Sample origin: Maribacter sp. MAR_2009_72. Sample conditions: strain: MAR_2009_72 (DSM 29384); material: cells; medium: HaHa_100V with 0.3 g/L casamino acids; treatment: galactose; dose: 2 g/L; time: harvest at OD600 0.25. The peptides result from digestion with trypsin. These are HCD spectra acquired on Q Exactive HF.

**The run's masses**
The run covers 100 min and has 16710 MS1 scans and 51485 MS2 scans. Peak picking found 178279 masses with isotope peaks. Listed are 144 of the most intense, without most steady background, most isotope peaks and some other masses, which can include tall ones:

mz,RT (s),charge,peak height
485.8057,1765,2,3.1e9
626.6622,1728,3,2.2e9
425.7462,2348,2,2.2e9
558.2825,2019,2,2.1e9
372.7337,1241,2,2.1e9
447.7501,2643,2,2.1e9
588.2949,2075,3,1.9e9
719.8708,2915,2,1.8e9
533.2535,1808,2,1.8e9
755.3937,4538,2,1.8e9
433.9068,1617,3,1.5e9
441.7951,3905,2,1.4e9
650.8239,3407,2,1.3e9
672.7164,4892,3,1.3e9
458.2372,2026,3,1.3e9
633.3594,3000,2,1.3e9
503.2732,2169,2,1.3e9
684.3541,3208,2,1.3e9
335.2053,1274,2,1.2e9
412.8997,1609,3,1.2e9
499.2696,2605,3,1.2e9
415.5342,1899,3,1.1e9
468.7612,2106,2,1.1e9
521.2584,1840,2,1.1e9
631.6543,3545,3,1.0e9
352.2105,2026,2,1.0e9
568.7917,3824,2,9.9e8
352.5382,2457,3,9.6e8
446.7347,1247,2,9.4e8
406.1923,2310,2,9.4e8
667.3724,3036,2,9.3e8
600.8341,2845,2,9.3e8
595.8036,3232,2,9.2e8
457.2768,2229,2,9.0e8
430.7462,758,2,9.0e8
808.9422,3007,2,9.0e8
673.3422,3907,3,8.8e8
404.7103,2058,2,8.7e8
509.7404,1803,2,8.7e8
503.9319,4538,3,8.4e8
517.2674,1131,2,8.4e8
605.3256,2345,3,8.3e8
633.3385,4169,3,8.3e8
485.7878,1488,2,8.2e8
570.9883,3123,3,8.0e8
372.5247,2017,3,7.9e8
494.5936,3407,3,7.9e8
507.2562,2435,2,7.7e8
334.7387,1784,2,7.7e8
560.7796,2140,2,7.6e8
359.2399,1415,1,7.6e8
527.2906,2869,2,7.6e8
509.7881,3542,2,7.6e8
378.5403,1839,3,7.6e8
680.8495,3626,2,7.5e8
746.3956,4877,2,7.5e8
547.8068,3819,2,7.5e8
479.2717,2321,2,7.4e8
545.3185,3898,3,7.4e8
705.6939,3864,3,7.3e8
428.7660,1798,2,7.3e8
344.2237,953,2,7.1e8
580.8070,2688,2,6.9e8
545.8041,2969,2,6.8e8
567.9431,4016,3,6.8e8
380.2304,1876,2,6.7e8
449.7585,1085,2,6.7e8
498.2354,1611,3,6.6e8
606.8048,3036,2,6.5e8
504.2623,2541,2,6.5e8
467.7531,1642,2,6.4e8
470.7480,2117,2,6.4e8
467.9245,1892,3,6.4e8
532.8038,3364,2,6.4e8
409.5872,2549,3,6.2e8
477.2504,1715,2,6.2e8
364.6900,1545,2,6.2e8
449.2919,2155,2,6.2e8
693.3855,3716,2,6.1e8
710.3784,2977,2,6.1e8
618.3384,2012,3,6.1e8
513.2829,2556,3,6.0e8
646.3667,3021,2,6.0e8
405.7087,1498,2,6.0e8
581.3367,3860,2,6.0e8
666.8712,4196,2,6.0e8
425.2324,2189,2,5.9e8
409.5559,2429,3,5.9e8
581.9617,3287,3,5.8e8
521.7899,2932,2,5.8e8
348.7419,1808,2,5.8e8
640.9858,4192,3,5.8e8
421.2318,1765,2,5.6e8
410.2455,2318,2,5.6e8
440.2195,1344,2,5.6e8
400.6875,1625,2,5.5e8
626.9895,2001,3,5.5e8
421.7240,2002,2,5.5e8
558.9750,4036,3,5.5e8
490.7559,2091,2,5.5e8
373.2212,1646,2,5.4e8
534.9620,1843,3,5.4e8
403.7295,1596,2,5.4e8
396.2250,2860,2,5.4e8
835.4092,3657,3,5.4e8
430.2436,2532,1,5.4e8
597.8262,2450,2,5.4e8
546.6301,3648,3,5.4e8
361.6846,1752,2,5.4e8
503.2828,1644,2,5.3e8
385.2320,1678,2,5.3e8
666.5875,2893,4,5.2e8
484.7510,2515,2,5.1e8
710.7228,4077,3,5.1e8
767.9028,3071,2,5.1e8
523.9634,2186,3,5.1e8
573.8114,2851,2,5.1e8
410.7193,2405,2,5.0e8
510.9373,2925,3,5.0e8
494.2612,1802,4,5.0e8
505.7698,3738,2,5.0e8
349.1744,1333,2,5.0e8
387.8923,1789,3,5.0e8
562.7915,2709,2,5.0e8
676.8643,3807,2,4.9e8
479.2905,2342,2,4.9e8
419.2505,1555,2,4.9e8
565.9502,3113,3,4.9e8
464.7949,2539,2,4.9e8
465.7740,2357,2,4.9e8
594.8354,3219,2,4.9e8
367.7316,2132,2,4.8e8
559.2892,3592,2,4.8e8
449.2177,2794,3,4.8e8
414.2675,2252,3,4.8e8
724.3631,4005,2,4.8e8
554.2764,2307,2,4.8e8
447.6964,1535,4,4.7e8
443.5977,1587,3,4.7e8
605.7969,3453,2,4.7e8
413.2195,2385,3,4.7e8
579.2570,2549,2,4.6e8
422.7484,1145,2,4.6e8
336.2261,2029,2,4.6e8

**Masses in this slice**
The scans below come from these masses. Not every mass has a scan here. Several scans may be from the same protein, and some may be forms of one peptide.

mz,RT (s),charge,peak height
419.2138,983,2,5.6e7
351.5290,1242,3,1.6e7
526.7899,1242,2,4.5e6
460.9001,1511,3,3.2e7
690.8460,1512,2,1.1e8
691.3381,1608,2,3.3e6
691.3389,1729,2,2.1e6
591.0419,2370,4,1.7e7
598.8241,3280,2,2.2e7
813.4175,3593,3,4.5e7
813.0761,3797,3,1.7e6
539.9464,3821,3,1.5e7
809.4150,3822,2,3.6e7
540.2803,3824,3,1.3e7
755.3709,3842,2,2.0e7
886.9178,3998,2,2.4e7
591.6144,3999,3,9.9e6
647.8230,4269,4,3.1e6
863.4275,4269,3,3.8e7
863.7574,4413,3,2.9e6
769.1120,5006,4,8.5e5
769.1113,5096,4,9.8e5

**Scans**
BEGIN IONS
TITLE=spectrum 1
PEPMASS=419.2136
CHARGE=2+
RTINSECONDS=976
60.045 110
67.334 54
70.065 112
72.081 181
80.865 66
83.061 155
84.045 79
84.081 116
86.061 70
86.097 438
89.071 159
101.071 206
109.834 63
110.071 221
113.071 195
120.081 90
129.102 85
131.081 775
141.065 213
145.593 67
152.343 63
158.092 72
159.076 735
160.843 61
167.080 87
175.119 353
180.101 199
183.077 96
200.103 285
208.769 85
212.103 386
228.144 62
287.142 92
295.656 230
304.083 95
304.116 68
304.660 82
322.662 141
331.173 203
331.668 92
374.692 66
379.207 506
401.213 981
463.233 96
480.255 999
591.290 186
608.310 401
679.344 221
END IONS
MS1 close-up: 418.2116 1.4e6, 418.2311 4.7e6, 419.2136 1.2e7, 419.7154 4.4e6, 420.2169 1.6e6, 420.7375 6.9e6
Candidate: ASAQTGFR
Confidence: near certain
From: Outer membrane receptor proteins, mostly Fe transport (SAMN05192540_0870, A0A1H4KCH4, Maribacter dokdonensis)
Assigned peaks: 175.119: y1; 379.207: y3; 480.255: y4; 608.310: y5; 304.660: y5^2+; 679.344: y6; 159.076: b2; 158.092: y1-NH3; 463.233: y4-NH3; 591.290: y5-NH3; 295.656: y5-H2O^2+; 331.173: y6-H2O^2+; 331.668: y6-NH3^2+; 374.692: y7-H2O^2+; 141.065: b2-H2O; 212.103: b3-H2O; 131.081: a2; 200.103: AQ internal; 60.045: immonium S; 84.045: immonium Q-NH3; 101.071: immonium Q; 120.081: immonium F

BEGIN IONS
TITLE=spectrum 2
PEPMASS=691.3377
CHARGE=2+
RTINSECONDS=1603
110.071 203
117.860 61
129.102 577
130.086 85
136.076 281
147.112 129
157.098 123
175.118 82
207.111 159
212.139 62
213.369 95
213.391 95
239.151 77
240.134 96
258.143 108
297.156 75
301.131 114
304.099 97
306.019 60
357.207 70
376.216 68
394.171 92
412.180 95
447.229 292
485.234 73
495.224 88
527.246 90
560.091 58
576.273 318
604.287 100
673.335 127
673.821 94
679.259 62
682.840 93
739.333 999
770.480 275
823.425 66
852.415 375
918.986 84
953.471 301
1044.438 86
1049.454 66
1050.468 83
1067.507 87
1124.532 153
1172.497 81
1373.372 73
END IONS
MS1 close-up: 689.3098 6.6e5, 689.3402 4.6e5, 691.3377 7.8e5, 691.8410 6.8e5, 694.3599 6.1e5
Candidate: VGTGNTIYQ[Deamidated]GTNR
Confidence: very likely
From: Outer membrane receptor proteins, mostly Fe transport (SAMN05192540_0870, A0A1H4KCH4, Maribacter dokdonensis)
Assigned peaks: 175.118: y1; 447.229: y4; 576.273: y5; 739.333: y6; 852.415: y7; 953.471: y8; 1067.507: y9; 1124.532: y10; 157.098: b2; 258.143: b3; 1050.468: y9-NH3; 604.287: y11-H2O^2+; 240.134: b3-H2O; 297.156: b4-H2O; 412.180: b5-NH3; 129.102: a2; 136.076: immonium Y

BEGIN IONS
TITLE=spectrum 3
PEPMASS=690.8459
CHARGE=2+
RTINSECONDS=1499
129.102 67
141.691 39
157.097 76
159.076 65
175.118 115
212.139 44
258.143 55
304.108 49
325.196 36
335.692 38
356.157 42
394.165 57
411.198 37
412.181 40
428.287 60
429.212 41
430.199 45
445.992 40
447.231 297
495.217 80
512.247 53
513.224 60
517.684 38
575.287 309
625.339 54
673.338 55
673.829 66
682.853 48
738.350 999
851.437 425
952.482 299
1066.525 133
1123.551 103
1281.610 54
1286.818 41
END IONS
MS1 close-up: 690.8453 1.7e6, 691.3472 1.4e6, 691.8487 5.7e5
Relative to scan 2, this peptide measures about 0.98 Da lighter. Shared peaks include that scan's b2, b3, y1 and y4. Shifted by that mass: that scan's y5 to 575.287, y6 to 738.350, y7 to 851.437, y8 to 952.482, y9 to 1066.525.
Candidate: VGTGNTIYQGTNR
Confidence: near certain
From: Outer membrane receptor proteins, mostly Fe transport (SAMN05192540_0870, A0A1H4KCH4, Maribacter dokdonensis)
Assigned peaks: 175.118: y1; 447.231: y4; 575.287: y5; 738.350: y6; 851.437: y7; 952.482: y8; 1066.525: y9; 1123.551: y10; 1281.610: y12; 157.097: b2; 258.143: b3; 429.212: b5; 430.199: y4-NH3; 411.198: b5-H2O; 412.181: b5-NH3; 512.247: b6-H2O; 513.224: b6-NH3; 129.102: a2; 159.076: GT internal

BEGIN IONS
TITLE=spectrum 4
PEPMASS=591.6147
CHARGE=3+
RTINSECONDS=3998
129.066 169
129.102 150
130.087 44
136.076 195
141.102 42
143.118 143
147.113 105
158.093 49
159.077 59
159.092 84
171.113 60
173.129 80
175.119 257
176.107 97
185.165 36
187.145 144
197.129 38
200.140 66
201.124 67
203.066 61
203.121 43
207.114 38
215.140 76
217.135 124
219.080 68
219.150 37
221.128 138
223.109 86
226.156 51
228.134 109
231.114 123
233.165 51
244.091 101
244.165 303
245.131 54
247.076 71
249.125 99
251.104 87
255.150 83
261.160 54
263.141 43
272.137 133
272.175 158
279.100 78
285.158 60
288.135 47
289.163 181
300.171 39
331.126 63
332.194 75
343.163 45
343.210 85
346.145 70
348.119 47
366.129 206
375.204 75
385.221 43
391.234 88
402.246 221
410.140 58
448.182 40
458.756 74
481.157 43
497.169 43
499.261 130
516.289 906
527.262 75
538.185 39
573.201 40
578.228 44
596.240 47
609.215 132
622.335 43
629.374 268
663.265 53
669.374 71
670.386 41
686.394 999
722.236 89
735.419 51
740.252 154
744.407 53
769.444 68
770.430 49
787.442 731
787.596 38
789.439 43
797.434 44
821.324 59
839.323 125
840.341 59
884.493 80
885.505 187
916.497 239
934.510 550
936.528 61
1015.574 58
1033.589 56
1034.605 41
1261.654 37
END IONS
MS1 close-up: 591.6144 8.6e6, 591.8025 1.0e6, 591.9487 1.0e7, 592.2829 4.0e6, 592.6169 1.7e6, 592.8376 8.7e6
Candidate: AGDSYDMVFTGININR
Confidence: near certain
From: Outer membrane receptor proteins, mostly Fe transport (SAMN05192540_0870, A0A1H4KCH4, Maribacter dokdonensis)
Assigned peaks: 175.119: y1; 289.163: y2; 402.246: y3; 516.289: y4; 629.374: y5; 686.394: y6; 787.442: y7; 934.510: y8; 129.066: b2; 244.091: b3; 331.126: b4; 609.215: b6; 740.252: b7; 839.323: b8; 158.093: y1-NH3; 272.137: y2-NH3; 385.221: y3-NH3; 499.261: y4-NH3; 669.374: y6-NH3; 916.497: y8-H2O; 458.756: y8-H2O^2+; 1015.574: y9-H2O; 143.118: GI-CO internal; 159.077: TG internal; 171.113: GI internal; 200.140: IN-CO internal; 203.066: DS internal; 203.121: MV-CO internal; 219.080: DM-CO internal; 221.128: FT-CO internal; 223.109: SY-CO internal; 228.134: IN internal; 231.114: MV internal; 247.076: DM internal; 249.125: FT internal; 251.104: SY internal; 279.100: YD internal; 285.158: GIN internal; 346.145: DMV internal; 348.119: DSY-H2O internal; 366.129: DSY internal; 410.140: YDM internal; 481.157: DSYD internal; 497.169: SYDM internal; 136.076: immonium Y

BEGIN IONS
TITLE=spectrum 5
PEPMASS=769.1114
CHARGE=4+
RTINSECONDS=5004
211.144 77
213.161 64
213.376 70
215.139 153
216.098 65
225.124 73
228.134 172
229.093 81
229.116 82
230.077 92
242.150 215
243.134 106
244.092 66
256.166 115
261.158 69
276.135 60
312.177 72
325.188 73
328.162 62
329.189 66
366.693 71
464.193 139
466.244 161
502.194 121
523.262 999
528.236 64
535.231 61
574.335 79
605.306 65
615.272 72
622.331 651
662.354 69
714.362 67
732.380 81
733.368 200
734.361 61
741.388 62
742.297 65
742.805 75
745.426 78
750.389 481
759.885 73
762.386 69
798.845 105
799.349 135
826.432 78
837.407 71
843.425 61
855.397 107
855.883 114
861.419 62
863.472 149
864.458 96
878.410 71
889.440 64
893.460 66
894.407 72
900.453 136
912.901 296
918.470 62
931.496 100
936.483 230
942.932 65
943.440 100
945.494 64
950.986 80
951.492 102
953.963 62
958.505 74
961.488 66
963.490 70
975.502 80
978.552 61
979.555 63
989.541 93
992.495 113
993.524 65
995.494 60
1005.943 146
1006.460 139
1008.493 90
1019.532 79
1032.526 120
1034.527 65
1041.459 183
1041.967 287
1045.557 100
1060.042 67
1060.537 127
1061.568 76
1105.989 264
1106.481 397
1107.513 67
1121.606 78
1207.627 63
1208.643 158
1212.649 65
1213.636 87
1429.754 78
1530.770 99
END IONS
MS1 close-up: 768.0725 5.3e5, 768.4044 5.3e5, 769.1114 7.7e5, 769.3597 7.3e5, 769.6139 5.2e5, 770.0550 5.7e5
Candidate: YYHADANYNFSHLIDWAEIQVGGSFR
Confidence: near certain
From: Outer membrane receptor proteins, mostly Fe transport (SAMN05192540_0870, A0A1H4KCH4, Maribacter dokdonensis)
Assigned peaks: 466.244: y4; 523.262: y5; 622.331: y6; 750.389: y7; 863.472: y8; 464.193: b3; 535.231: b4; 742.297: b12^2+; 798.845: b13^2+; 855.397: b14^2+; 912.901: b15^2+; 1005.943: b16^2+; 1041.459: b17^2+; 1105.989: b18^2+; 605.306: y6-NH3; 732.380: y7-H2O; 733.368: y7-NH3; 366.693: y7-H2O^2+; 502.194: DWAE internal; 742.805: b12^2+ 13C; 799.349: b13^2+ 13C; 1041.967: b17^2+ 13C

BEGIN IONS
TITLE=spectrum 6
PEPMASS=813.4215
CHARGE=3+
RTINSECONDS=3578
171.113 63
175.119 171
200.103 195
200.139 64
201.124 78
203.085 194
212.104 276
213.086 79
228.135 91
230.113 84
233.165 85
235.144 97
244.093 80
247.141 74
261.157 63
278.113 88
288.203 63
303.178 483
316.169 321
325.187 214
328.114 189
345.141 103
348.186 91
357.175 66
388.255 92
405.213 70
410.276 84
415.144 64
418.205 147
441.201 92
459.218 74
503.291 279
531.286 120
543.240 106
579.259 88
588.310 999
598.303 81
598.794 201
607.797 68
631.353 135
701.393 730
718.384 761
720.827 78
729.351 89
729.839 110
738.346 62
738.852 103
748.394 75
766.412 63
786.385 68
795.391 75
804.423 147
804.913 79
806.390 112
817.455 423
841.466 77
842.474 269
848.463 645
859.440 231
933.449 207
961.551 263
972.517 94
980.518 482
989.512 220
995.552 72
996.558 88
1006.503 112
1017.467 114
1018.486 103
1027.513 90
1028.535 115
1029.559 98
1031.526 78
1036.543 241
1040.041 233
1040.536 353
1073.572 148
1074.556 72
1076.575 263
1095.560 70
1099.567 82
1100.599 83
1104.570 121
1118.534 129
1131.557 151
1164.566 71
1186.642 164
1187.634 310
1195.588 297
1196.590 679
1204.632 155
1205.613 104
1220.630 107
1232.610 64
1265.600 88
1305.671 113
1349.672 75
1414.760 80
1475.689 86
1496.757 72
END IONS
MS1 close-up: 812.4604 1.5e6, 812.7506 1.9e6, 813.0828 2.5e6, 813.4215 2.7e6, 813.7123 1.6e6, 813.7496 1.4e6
Candidate: ASAQTGFRNPTTQDLFIGLDAGR at M+2
Confidence: near certain
From: Outer membrane receptor proteins, mostly Fe transport (SAMN05192540_0870, A0A1H4KCH4, Maribacter dokdonensis)
Assigned peaks: 175.119: y1; 303.178: y3; 418.205: y4; 531.286: y5; 588.310: y6; 701.393: y7; 848.463: y8; 961.551: y9; 1076.575: y10; 1204.632: y11; 1305.671: y12; 989.512: y18^2+; 1040.041: y19^2+; 230.113: b3; 459.218: b5; 933.449: b9; 1131.557: b11; 1232.610: b12; 1475.689: b14; 738.346: b14^2+; 1031.526: y19-NH3^2+; 1095.560: y20-NH3^2+; 212.104: b3-H2O; 607.797: b12-H2O^2+; 729.839: b14-NH3^2+; 171.113: IG internal; 200.103: AQ internal; 244.093: QD internal; 345.141: TQD internal; 357.175: QDL internal; 543.240: PTTQD internal; 738.852: b14^2+ 13C; 1040.536: y19^2+ 13C

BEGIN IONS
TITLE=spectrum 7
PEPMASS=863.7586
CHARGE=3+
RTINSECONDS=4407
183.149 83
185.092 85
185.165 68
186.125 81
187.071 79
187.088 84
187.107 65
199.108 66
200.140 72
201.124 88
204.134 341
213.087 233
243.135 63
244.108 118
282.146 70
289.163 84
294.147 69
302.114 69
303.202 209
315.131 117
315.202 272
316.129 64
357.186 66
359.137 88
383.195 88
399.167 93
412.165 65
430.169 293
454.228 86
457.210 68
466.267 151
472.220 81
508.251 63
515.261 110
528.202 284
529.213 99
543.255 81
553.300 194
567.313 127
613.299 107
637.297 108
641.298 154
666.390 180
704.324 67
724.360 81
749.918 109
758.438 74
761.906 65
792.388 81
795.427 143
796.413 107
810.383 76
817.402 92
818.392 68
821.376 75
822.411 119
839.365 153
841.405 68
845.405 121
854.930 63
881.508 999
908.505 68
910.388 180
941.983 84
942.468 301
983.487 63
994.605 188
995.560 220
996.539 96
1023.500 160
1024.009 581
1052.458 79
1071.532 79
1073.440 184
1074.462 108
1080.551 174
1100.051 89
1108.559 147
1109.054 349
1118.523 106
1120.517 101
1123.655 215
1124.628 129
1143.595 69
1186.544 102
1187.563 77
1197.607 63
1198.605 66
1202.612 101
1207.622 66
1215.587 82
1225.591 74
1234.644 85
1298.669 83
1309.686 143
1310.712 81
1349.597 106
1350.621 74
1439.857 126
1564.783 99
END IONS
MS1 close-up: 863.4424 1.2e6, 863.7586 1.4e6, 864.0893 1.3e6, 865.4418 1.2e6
Candidate: ADWGLYYRPIEDN[Deamidated]SLELSYVGK
Confidence: likely
Runners-up: ADWGLYYRPIEDN[Deamidated]SLEISYVGK, long shot
From: Outer membrane receptor proteins, mostly Fe transport (SAMN05192540_0870, A0A1H4KCH4, Maribacter dokdonensis)
Assigned peaks under the best match: 204.134: y2; 303.202: y3; 466.267: y4; 553.300: y5; 666.390: y6; 795.427: y7; 908.505: y8; 995.560: y9; 1225.591: y11; 613.299: y11^2+; 1564.783: y14; 942.468: y16^2+; 1024.009: y17^2+; 1080.551: y18^2+; 1109.054: y19^2+; 187.071: b2; 430.169: b4; 543.255: b5; 186.125: y2-H2O; 187.107: y2-NH3; 1071.532: y18-H2O^2+; 1100.051: y19-H2O^2+; 412.165: b4-H2O; 515.261: a5; 359.137: DWG internal; 472.220: DWGL internal

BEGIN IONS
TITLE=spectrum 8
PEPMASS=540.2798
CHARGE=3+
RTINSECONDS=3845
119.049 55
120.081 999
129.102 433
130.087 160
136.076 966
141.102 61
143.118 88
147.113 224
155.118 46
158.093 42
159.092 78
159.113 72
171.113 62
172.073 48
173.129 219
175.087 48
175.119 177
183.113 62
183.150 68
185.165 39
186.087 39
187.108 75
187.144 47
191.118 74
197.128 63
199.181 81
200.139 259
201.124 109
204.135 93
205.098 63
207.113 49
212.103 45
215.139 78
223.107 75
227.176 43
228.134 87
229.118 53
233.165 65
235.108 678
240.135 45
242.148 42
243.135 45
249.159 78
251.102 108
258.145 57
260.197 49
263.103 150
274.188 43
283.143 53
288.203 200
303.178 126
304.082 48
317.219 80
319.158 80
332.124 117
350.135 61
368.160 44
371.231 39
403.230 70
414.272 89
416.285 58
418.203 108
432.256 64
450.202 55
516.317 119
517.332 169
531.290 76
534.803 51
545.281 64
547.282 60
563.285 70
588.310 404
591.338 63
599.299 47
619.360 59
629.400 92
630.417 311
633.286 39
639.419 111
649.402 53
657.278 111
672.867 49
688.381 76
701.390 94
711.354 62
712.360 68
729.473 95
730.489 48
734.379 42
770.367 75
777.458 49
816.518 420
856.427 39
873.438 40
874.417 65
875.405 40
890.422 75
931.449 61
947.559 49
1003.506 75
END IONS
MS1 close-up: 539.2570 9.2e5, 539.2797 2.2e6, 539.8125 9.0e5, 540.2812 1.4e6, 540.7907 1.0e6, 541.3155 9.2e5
Candidate: NPTTQDLFIGLDAGR at M+1
Confidence: near certain
From: Outer membrane receptor proteins, mostly Fe transport (SAMN05192540_0870, A0A1H4KCH4, Maribacter dokdonensis)
Assigned peaks: 175.119: y1; 303.178: y3; 418.203: y4; 531.290: y5; 588.310: y6; 701.390: y7; 212.103: b2; 657.278: b6; 770.367: b7; 158.093: y1-NH3; 120.081: immonium F

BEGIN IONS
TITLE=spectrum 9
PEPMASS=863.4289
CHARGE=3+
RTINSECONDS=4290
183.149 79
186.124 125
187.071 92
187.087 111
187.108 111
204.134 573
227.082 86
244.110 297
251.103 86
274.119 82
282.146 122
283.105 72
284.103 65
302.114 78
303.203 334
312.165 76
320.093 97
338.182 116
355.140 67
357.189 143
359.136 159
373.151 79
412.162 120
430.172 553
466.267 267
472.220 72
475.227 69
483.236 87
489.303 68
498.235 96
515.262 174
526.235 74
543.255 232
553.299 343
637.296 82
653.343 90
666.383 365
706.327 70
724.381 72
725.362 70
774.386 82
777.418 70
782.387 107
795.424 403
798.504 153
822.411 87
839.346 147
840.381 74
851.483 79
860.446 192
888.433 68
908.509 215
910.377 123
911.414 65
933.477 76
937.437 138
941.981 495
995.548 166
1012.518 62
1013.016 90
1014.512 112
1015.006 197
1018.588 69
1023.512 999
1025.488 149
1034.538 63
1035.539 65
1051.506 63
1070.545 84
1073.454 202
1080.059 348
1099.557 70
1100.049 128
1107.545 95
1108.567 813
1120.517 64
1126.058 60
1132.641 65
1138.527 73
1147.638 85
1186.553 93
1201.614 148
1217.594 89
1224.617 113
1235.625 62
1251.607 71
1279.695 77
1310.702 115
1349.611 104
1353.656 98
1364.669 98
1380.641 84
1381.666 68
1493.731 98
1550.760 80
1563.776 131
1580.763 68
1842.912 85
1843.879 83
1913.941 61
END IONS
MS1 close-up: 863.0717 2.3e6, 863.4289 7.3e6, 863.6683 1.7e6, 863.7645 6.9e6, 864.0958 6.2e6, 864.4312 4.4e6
Candidate: ADWGLYYRPIEDNSLEISYVGK
Confidence: toss-up
Runners-up: ADWGLYYRPIEDNSLELSYVGK, toss-up
From: Outer membrane receptor proteins, mostly Fe transport (SAMN05192540_0870, A0A1H4KCH4, Maribacter dokdonensis)
Assigned peaks under the best match: 204.134: y2; 303.203: y3; 466.267: y4; 553.299: y5; 666.383: y6; 795.424: y7; 908.509: y8; 995.548: y9; 1224.617: y11; 1353.656: y12; 1563.776: y14; 860.446: y15^2+; 941.981: y16^2+; 1023.512: y17^2+; 1080.059: y18^2+; 1108.567: y19^2+; 1201.614: y20^2+; 187.071: b2; 373.151: b3; 430.172: b4; 543.255: b5; 706.327: b6; 1025.488: b8; 1235.625: b10; 1364.669: b11; 186.124: y2-H2O; 187.108: y2-NH3; 777.418: y7-H2O; 725.362: y13-NH3^2+; 933.477: y16-NH3^2+; 1014.512: y17-H2O^2+; 1015.006: y17-NH3^2+; 1099.557: y19-H2O^2+; 1100.049: y19-NH3^2+; 355.140: b3-H2O; 412.162: b4-H2O; 1217.594: b10-H2O; 888.433: b15-H2O^2+; 515.262: a5; 244.110: WG internal; 251.103: SY internal; 274.119: DW-CO internal; 302.114: DW internal; 359.136: DWG internal; 472.220: DWGL internal; 483.236: YYR internal

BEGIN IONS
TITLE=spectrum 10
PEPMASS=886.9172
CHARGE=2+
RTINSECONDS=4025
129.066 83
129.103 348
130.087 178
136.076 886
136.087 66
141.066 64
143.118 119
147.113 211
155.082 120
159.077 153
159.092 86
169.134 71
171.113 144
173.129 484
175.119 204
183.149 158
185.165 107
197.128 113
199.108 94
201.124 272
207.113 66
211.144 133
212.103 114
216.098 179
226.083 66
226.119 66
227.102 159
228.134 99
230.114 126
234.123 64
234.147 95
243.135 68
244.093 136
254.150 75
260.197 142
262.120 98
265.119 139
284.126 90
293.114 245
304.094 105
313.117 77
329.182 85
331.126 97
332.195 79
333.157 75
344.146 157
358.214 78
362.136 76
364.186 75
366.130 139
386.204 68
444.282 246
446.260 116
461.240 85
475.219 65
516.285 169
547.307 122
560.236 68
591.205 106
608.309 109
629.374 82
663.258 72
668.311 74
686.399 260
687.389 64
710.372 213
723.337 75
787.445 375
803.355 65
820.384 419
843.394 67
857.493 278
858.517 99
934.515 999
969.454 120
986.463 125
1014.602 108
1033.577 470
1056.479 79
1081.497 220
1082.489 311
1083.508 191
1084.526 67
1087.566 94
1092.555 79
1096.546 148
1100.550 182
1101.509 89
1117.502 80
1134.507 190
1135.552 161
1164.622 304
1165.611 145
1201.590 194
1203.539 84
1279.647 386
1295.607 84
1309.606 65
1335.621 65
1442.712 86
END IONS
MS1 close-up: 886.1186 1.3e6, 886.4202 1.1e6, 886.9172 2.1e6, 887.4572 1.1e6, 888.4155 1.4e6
Same neutral mass as scan 4, in a different charge state and at about the same time. Shared peaks include scan 4's b3, b4, y1, y4, y5, y6, y7 and y8.
Candidate: AGDSYDMVFTGININR
Confidence: near certain
From: Outer membrane receptor proteins, mostly Fe transport (SAMN05192540_0870, A0A1H4KCH4, Maribacter dokdonensis)
Assigned peaks: 175.119: y1; 516.285: y4; 629.374: y5; 686.399: y6; 787.445: y7; 934.515: y8; 1033.577: y9; 1164.622: y10; 1279.647: y11; 1442.712: y12; 129.066: b2; 244.093: b3; 331.126: b4; 226.083: b3-H2O; 313.117: b4-H2O; 591.205: b6-H2O; 216.098: a3; 366.130: DSY internal; 136.076: immonium Y
Apparently also in the isolation window: VASQINDNYEITGAVFNPDFEANK, charge 3, m/z 886.10; its peaks: 147.113: y1; 171.113: b2; 332.195: y3; 386.204: b4; 608.309: y5; 723.337: y6; 820.384: y7; 1081.497: y9; 1134.507: b10

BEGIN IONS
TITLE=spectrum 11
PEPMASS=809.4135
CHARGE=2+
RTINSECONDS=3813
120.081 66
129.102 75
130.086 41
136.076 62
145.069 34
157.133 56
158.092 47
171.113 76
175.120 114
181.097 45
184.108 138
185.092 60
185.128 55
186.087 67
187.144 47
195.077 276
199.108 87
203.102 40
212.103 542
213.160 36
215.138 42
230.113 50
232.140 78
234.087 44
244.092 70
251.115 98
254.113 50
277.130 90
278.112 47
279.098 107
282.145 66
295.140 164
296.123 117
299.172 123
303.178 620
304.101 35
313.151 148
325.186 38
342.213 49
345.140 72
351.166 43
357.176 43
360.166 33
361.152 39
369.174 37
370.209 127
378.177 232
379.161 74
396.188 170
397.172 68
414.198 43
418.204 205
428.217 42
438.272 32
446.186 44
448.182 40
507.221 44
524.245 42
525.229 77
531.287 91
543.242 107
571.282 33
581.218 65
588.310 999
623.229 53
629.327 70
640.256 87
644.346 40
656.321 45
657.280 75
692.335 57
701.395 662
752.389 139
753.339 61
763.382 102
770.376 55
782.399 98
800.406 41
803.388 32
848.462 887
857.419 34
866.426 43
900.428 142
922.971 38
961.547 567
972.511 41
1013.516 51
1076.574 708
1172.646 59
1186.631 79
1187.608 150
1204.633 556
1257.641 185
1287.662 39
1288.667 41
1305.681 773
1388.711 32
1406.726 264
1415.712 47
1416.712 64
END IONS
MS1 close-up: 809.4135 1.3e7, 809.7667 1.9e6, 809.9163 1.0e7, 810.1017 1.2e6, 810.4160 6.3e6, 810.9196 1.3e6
Candidate: NPTTQDLFIGLDAGR
Confidence: near certain
From: Outer membrane receptor proteins, mostly Fe transport (SAMN05192540_0870, A0A1H4KCH4, Maribacter dokdonensis)
Assigned peaks: 175.120: y1; 232.140: y2; 303.178: y3; 418.204: y4; 531.287: y5; 588.310: y6; 701.395: y7; 848.462: y8; 961.547: y9; 1076.574: y10; 1204.633: y11; 1305.681: y12; 1406.726: y13; 752.389: y14^2+; 212.103: b2; 313.151: b3; 414.198: b4; 657.280: b6; 158.092: y1-NH3; 571.282: y6-NH3; 1186.631: y11-H2O; 1187.608: y11-NH3; 1287.662: y12-H2O; 1388.711: y13-H2O; 195.077: b2-NH3; 295.140: b3-H2O; 296.123: b3-NH3; 396.188: b4-H2O; 397.172: b4-NH3; 524.245: b5-H2O; 525.229: b5-NH3; 640.256: b6-NH3; 753.339: b7-NH3; 184.108: a2; 800.406: parent-H2O^2+; 171.113: IG internal; 181.097: PT-H2O internal; 185.092: TT-H2O internal; 199.108: PT internal; 203.102: TT internal; 230.113: TQ internal; 244.092: QD internal; 345.140: TQD internal; 357.176: QDL internal; 428.217: PTTQ internal; 446.186: TTQD internal; 543.242: PTTQD internal; 656.321: PTTQDL internal; 120.081: immonium F; 1288.667: y12-H2O 13C

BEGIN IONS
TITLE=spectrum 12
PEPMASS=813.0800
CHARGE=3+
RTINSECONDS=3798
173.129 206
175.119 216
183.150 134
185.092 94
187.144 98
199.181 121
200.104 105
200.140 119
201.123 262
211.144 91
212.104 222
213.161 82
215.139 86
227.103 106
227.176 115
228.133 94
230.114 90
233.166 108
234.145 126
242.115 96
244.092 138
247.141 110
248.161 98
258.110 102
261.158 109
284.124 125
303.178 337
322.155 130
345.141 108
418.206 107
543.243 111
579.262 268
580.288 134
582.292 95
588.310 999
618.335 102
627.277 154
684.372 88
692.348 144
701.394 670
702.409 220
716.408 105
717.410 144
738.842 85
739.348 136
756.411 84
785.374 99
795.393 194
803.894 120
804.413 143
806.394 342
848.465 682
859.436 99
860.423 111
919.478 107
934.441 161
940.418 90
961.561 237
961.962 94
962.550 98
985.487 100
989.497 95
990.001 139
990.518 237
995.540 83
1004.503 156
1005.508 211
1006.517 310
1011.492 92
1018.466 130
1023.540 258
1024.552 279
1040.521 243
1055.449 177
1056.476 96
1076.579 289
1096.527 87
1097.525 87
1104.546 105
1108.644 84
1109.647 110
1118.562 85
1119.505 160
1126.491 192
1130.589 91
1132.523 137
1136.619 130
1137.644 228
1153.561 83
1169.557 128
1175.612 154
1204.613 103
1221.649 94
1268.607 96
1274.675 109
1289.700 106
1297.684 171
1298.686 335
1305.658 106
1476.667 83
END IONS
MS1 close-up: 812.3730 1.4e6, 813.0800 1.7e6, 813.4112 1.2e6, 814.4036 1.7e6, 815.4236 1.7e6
Against scan 11, this peptide measures about 819.41 Da heavier. The peaks in common include that scan's y4, y6, y7, y8, y9, y10, y11 and y12. Shifted by that mass: that scan's b6 to 1476.667 (b14 here).
Candidate: ASAQTGFRN[Deamidated]PTTQDLFIGLDAGR
Confidence: very likely
From: Outer membrane receptor proteins, mostly Fe transport (SAMN05192540_0870, A0A1H4KCH4, Maribacter dokdonensis)
Assigned peaks: 175.119: y1; 303.178: y3; 418.206: y4; 588.310: y6; 701.394: y7; 848.465: y8; 961.561: y9; 1076.579: y10; 1204.613: y11; 1305.658: y12; 990.001: y18^2+; 1040.521: y19^2+; 1104.546: y20^2+; 230.114: b3; 934.441: b9; 1132.523: b11; 1476.667: b14; 738.842: b14^2+; 795.393: b15^2+; 684.372: y7-NH3; 212.104: b3-H2O; 244.092: DAG internal; 345.141: TQD internal; 543.243: PTTQD internal; 739.348: b14^2+ 13C

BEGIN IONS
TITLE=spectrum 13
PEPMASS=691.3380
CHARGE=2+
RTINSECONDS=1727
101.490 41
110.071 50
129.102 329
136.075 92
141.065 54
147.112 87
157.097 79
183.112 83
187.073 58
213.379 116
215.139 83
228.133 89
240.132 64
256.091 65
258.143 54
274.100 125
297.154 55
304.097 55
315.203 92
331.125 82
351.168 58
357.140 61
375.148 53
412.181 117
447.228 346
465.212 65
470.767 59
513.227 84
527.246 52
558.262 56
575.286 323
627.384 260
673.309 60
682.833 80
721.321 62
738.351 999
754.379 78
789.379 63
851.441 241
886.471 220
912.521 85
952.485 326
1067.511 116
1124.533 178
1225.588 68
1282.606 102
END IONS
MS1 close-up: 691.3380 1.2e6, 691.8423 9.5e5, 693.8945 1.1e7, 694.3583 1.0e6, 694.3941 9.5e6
Same precursor as scan 2, but 2 min later. A modification may sit on another residue here, which would move the fragments between the two sites. Recurring here: that scan's b2, b3, y4, y9 and y10.
Candidate: VGTGN[Deamidated]TIYQGTNR
Confidence: near certain
From: Outer membrane receptor proteins, mostly Fe transport (SAMN05192540_0870, A0A1H4KCH4, Maribacter dokdonensis)
Assigned peaks: 447.228: y4; 575.286: y5; 738.351: y6; 851.441: y7; 952.485: y8; 1067.511: y9; 1124.533: y10; 1225.588: y11; 1282.606: y12; 157.097: b2; 258.143: b3; 558.262: y5-NH3; 721.321: y6-NH3; 240.132: b3-H2O; 297.154: b4-H2O; 412.181: b5-H2O; 513.227: b6-H2O; 789.379: b8-H2O; 129.102: a2; 682.833: parent-NH3^2+; 215.139: TI internal; 331.125: GTGN[Deamidated] internal; 375.148: TGN[Deamidated]T internal; 136.075: immonium Y

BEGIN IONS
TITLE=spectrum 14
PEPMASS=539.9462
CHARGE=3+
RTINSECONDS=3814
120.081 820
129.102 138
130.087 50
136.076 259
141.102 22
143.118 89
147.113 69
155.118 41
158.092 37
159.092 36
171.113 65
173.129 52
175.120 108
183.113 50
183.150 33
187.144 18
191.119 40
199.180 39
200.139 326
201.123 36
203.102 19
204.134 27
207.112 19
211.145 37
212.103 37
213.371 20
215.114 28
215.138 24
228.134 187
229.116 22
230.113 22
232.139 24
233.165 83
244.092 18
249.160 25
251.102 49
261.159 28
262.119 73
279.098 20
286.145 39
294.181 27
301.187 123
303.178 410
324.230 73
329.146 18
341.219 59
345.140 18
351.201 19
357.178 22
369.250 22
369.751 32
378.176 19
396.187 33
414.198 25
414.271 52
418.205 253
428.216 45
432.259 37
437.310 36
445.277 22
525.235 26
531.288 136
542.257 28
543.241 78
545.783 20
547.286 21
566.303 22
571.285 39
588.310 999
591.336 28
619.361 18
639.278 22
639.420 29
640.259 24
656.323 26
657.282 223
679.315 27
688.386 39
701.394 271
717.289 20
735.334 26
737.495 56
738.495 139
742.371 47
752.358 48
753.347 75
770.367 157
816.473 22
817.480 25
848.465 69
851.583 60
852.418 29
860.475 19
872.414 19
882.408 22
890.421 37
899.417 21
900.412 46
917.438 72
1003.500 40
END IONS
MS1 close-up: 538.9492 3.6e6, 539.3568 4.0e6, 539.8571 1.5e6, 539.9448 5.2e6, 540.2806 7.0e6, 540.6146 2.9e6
The same neutral mass as scan 11, at another charge and at about the same time. Recurring here: scan 11's y1, y2, y3, y4, y5, y6, y7 and y8.
Candidate: NPTTQDLFIGLDAGR
Confidence: near certain
From: Outer membrane receptor proteins, mostly Fe transport (SAMN05192540_0870, A0A1H4KCH4, Maribacter dokdonensis)
Assigned peaks: 175.120: y1; 232.139: y2; 303.178: y3; 418.205: y4; 531.288: y5; 588.310: y6; 701.394: y7; 351.201: y7^2+; 848.465: y8; 212.103: b2; 414.198: b4; 542.257: b5; 657.282: b6; 770.367: b7; 917.438: b8; 158.092: y1-NH3; 215.114: y2-NH3; 571.285: y6-NH3; 396.187: b4-H2O; 525.235: b5-NH3; 639.278: b6-H2O; 640.259: b6-NH3; 752.358: b7-H2O; 753.347: b7-NH3; 899.417: b8-H2O; 900.412: b8-NH3; 742.371: a7; 143.118: IG-CO internal; 171.113: IG internal; 201.123: DL-CO internal; 203.102: TT internal; 229.116: DL internal; 230.113: TQ internal; 233.165: LF-CO internal; 244.092: QD internal; 261.159: LF internal; 345.140: TQD internal; 357.178: QDL internal; 428.216: PTTQ internal; 543.241: PTTQD internal; 656.323: PTTQDL internal; 120.081: immonium F
Apparently also in the isolation window: NILPIILPGK, charge 2, m/z 539.36; its peaks: 147.113: y1; 204.134: y2; 228.134: b2; 301.187: y3; 341.219: b3; 414.271: y4; 737.495: y7

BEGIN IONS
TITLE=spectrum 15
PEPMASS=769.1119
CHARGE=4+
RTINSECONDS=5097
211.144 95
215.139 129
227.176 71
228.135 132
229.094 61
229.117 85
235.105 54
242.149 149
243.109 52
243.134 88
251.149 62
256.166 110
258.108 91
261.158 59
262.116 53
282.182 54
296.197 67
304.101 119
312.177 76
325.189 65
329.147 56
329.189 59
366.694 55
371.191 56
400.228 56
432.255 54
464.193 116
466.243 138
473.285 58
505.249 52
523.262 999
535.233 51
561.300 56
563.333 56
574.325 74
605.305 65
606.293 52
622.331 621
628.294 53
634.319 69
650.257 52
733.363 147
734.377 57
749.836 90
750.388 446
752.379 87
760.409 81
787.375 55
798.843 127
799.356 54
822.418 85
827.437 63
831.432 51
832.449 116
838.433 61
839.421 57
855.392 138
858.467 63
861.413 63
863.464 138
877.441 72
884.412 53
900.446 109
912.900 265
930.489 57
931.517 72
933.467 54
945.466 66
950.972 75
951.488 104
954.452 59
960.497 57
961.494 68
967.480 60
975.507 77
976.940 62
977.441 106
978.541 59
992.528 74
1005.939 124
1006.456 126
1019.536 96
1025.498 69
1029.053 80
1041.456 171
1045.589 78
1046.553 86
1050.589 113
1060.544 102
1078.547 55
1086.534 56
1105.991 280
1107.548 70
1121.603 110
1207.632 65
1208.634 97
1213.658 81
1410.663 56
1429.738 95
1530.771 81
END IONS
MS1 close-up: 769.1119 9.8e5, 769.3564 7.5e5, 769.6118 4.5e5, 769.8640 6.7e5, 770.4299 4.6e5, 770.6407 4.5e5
Same precursor as scan 5, but 2 min later. The peaks in common include scan 5's b16^2+, b17^2+, b18^2+, y4, y5, y6, y7 and y8.
Candidate: YYHADANYNFSHLIDWAEIQVGGSFR
Confidence: near certain
From: Outer membrane receptor proteins, mostly Fe transport (SAMN05192540_0870, A0A1H4KCH4, Maribacter dokdonensis)
Assigned peaks: 466.243: y4; 523.262: y5; 622.331: y6; 750.388: y7; 863.464: y8; 992.528: y9; 464.193: b3; 535.233: b4; 650.257: b5; 798.843: b13^2+; 855.392: b14^2+; 912.900: b15^2+; 1005.939: b16^2+; 1041.456: b17^2+; 1105.991: b18^2+; 505.249: y5-H2O; 605.305: y6-NH3; 733.363: y7-NH3; 366.694: y7-H2O^2+; 975.507: y9-NH3; 215.139: EI-CO internal; 227.176: LI internal; 228.135: QV internal; 229.117: ID internal; 242.149: IQ internal; 243.134: EI internal; 251.149: HL internal; 258.108: ADA internal; 262.116: NF internal; 371.191: EIQ internal

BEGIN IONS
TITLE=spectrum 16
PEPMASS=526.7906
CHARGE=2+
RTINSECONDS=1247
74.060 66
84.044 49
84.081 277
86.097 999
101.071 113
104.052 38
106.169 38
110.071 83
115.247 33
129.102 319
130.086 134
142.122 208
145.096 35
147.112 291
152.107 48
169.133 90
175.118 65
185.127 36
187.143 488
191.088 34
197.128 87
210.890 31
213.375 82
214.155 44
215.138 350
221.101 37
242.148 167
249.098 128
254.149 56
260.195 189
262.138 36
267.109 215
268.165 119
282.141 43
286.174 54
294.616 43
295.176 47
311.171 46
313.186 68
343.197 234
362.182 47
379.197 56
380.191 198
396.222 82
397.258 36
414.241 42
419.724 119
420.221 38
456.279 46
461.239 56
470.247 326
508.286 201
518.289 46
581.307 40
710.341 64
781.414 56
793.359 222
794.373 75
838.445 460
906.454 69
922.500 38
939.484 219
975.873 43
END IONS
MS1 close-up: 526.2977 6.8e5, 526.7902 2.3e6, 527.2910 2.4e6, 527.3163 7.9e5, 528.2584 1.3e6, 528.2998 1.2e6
Candidate: LTGSIRYDK
Confidence: very likely
From: Outer membrane receptor proteins, mostly Fe transport (SAMN05192540_0870, A0A1H4KCH4, Maribacter dokdonensis)
Assigned peaks: 147.112: y1; 262.138: y2; 581.307: y4; 781.414: y6; 838.445: y7; 419.724: y7^2+; 939.484: y8; 470.247: y8^2+; 215.138: b2; 396.222: b7^2+; 906.454: b8; 129.102: y1-H2O; 130.086: y1-NH3; 461.239: y8-H2O^2+; 197.128: b2-H2O; 254.149: b3-H2O; 187.143: a2; 414.241: GSIR internal; 74.060: immonium T; 84.081: immonium K-NH3; 86.097: immonium L/I

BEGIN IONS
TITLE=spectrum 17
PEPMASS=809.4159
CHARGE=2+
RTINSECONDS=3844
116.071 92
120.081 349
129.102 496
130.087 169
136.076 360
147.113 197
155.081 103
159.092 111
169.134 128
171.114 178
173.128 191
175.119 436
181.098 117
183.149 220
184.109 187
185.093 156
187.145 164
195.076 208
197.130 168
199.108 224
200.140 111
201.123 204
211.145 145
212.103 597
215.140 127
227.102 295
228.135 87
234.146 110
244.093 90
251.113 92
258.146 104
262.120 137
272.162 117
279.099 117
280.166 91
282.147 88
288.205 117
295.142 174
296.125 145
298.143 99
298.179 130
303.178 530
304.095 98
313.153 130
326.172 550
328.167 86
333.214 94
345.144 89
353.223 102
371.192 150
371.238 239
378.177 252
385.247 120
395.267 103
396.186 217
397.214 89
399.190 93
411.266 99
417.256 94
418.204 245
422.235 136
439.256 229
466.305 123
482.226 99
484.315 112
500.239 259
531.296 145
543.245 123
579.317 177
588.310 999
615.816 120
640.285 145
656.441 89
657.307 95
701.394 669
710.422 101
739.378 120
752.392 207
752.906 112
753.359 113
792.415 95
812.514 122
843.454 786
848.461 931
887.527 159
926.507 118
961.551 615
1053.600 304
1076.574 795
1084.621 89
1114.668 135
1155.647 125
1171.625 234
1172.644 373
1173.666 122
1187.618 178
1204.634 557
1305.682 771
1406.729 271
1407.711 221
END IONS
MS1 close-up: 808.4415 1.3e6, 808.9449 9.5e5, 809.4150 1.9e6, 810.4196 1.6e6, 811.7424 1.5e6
Same neutral mass as scan 14, in a different charge state and at about the same time. Shared peaks include that scan's b2, y1, y3, y4, y6, y7 and y8.
Candidate: NPTTQDLFIGLDAGR
Confidence: near certain
From: Outer membrane receptor proteins, mostly Fe transport (SAMN05192540_0870, A0A1H4KCH4, Maribacter dokdonensis)
Assigned peaks: 175.119: y1; 303.178: y3; 418.204: y4; 588.310: y6; 701.394: y7; 848.461: y8; 961.551: y9; 1076.574: y10; 1204.634: y11; 1305.682: y12; 1406.729: y13; 752.392: y14^2+; 212.103: b2; 313.153: b3; 195.076: b2-NH3; 295.142: b3-H2O; 296.125: b3-NH3; 396.186: b4-H2O; 184.109: a2; 171.114: IG internal; 181.098: PT-H2O internal; 199.108: PT internal; 244.093: QD internal; 543.245: PTTQD internal; 120.081: immonium F

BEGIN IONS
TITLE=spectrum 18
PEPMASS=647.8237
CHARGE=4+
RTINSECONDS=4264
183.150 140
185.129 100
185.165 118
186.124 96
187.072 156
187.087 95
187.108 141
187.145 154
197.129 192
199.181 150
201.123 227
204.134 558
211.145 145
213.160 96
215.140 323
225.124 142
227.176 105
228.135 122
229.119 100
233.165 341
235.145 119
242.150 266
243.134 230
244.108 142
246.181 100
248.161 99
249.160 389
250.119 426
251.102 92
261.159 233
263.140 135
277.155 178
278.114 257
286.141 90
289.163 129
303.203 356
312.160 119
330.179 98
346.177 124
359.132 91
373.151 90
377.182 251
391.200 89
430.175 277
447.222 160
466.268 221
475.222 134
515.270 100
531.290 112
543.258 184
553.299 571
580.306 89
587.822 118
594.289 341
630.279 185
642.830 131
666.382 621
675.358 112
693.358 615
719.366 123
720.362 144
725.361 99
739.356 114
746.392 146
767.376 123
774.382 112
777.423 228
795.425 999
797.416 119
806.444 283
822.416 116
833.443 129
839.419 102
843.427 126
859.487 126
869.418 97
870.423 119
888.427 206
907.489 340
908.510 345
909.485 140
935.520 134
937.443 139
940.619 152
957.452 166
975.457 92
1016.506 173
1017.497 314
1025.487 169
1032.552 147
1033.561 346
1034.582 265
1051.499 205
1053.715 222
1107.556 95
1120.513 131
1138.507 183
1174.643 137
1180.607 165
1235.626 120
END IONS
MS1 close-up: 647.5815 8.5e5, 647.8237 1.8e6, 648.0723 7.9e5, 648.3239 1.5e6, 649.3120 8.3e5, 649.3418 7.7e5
Candidate: ADWGLYYRPIEDNSLEISYVGK
Confidence: toss-up
Runners-up: ADWGLYYRPIEDNSLELSYVGK, toss-up
From: Outer membrane receptor proteins, mostly Fe transport (SAMN05192540_0870, A0A1H4KCH4, Maribacter dokdonensis)
Assigned peaks under the best match: 204.134: y2; 303.203: y3; 466.268: y4; 553.299: y5; 277.155: y5^2+; 666.382: y6; 795.425: y7; 908.510: y8; 187.072: b2; 373.151: b3; 430.175: b4; 543.258: b5; 1025.487: b8; 1235.626: b10; 186.124: y2-H2O; 187.108: y2-NH3; 225.124: y4-NH3^2+; 777.423: y7-H2O; 725.361: y13-NH3^2+; 888.427: b15-H2O^2+

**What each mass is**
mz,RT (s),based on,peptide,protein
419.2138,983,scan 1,ASAQTGFR,"Outer membrane receptor proteins, mostly Fe transport (A0A1H4KCH4)"
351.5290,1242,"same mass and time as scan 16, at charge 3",LTGSIRYDK,"Outer membrane receptor proteins, mostly Fe transport (A0A1H4KCH4)"
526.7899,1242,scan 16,LTGSIRYDK,"Outer membrane receptor proteins, mostly Fe transport (A0A1H4KCH4)"
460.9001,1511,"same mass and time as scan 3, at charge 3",VGTGNTIYQGTNR,"Outer membrane receptor proteins, mostly Fe transport (A0A1H4KCH4)"
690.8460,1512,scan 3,VGTGNTIYQGTNR,"Outer membrane receptor proteins, mostly Fe transport (A0A1H4KCH4)"
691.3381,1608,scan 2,VGTGNTIYQ[Deamidated]GTNR,"Outer membrane receptor proteins, mostly Fe transport (A0A1H4KCH4)"
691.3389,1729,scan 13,VGTGN[Deamidated]TIYQGTNR,"Outer membrane receptor proteins, mostly Fe transport (A0A1H4KCH4)"
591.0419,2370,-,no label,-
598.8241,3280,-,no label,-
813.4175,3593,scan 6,ASAQTGFRNPTTQDLFIGLDAGR at M+2,"Outer membrane receptor proteins, mostly Fe transport (A0A1H4KCH4)"
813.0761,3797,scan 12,ASAQTGFRN[Deamidated]PTTQDLFIGLDAGR,"Outer membrane receptor proteins, mostly Fe transport (A0A1H4KCH4)"
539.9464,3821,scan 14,NPTTQDLFIGLDAGR,"Outer membrane receptor proteins, mostly Fe transport (A0A1H4KCH4)"
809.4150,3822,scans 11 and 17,NPTTQDLFIGLDAGR,"Outer membrane receptor proteins, mostly Fe transport (A0A1H4KCH4)"
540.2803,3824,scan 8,NPTTQDLFIGLDAGR at M+1,"Outer membrane receptor proteins, mostly Fe transport (A0A1H4KCH4)"
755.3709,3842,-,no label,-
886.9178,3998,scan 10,AGDSYDMVFTGININR,"Outer membrane receptor proteins, mostly Fe transport (A0A1H4KCH4)"
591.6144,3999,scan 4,AGDSYDMVFTGININR,"Outer membrane receptor proteins, mostly Fe transport (A0A1H4KCH4)"
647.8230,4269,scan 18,ADWGLYYRPIEDNSLEISYVGK (I or L uncertain),"Outer membrane receptor proteins, mostly Fe transport (A0A1H4KCH4)"
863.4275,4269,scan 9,ADWGLYYRPIEDNSLEISYVGK (I or L uncertain),"Outer membrane receptor proteins, mostly Fe transport (A0A1H4KCH4)"
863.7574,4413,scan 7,ADWGLYYRPIEDN[Deamidated]SLELSYVGK (I or L uncertain),"Outer membrane receptor proteins, mostly Fe transport (A0A1H4KCH4)"
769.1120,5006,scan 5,YYHADANYNFSHLIDWAEIQVGGSFR,"Outer membrane receptor proteins, mostly Fe transport (A0A1H4KCH4)"
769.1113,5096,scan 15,YYHADANYNFSHLIDWAEIQVGGSFR,"Outer membrane receptor proteins, mostly Fe transport (A0A1H4KCH4)"

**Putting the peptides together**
- Scans 1, 2, 3, 4, 5, 6, 7, 8, 9, 10, 11, 12, 13, 14, 15, 16, 17 and 18: 9 peptides of Outer membrane receptor proteins, mostly Fe transport (SAMN05192540_0870, A0A1H4KCH4, Maribacter dokdonensis). These scans cover residues 365-399, 430-445, 519-544, 589-597 and 623-645 of its 929 residues.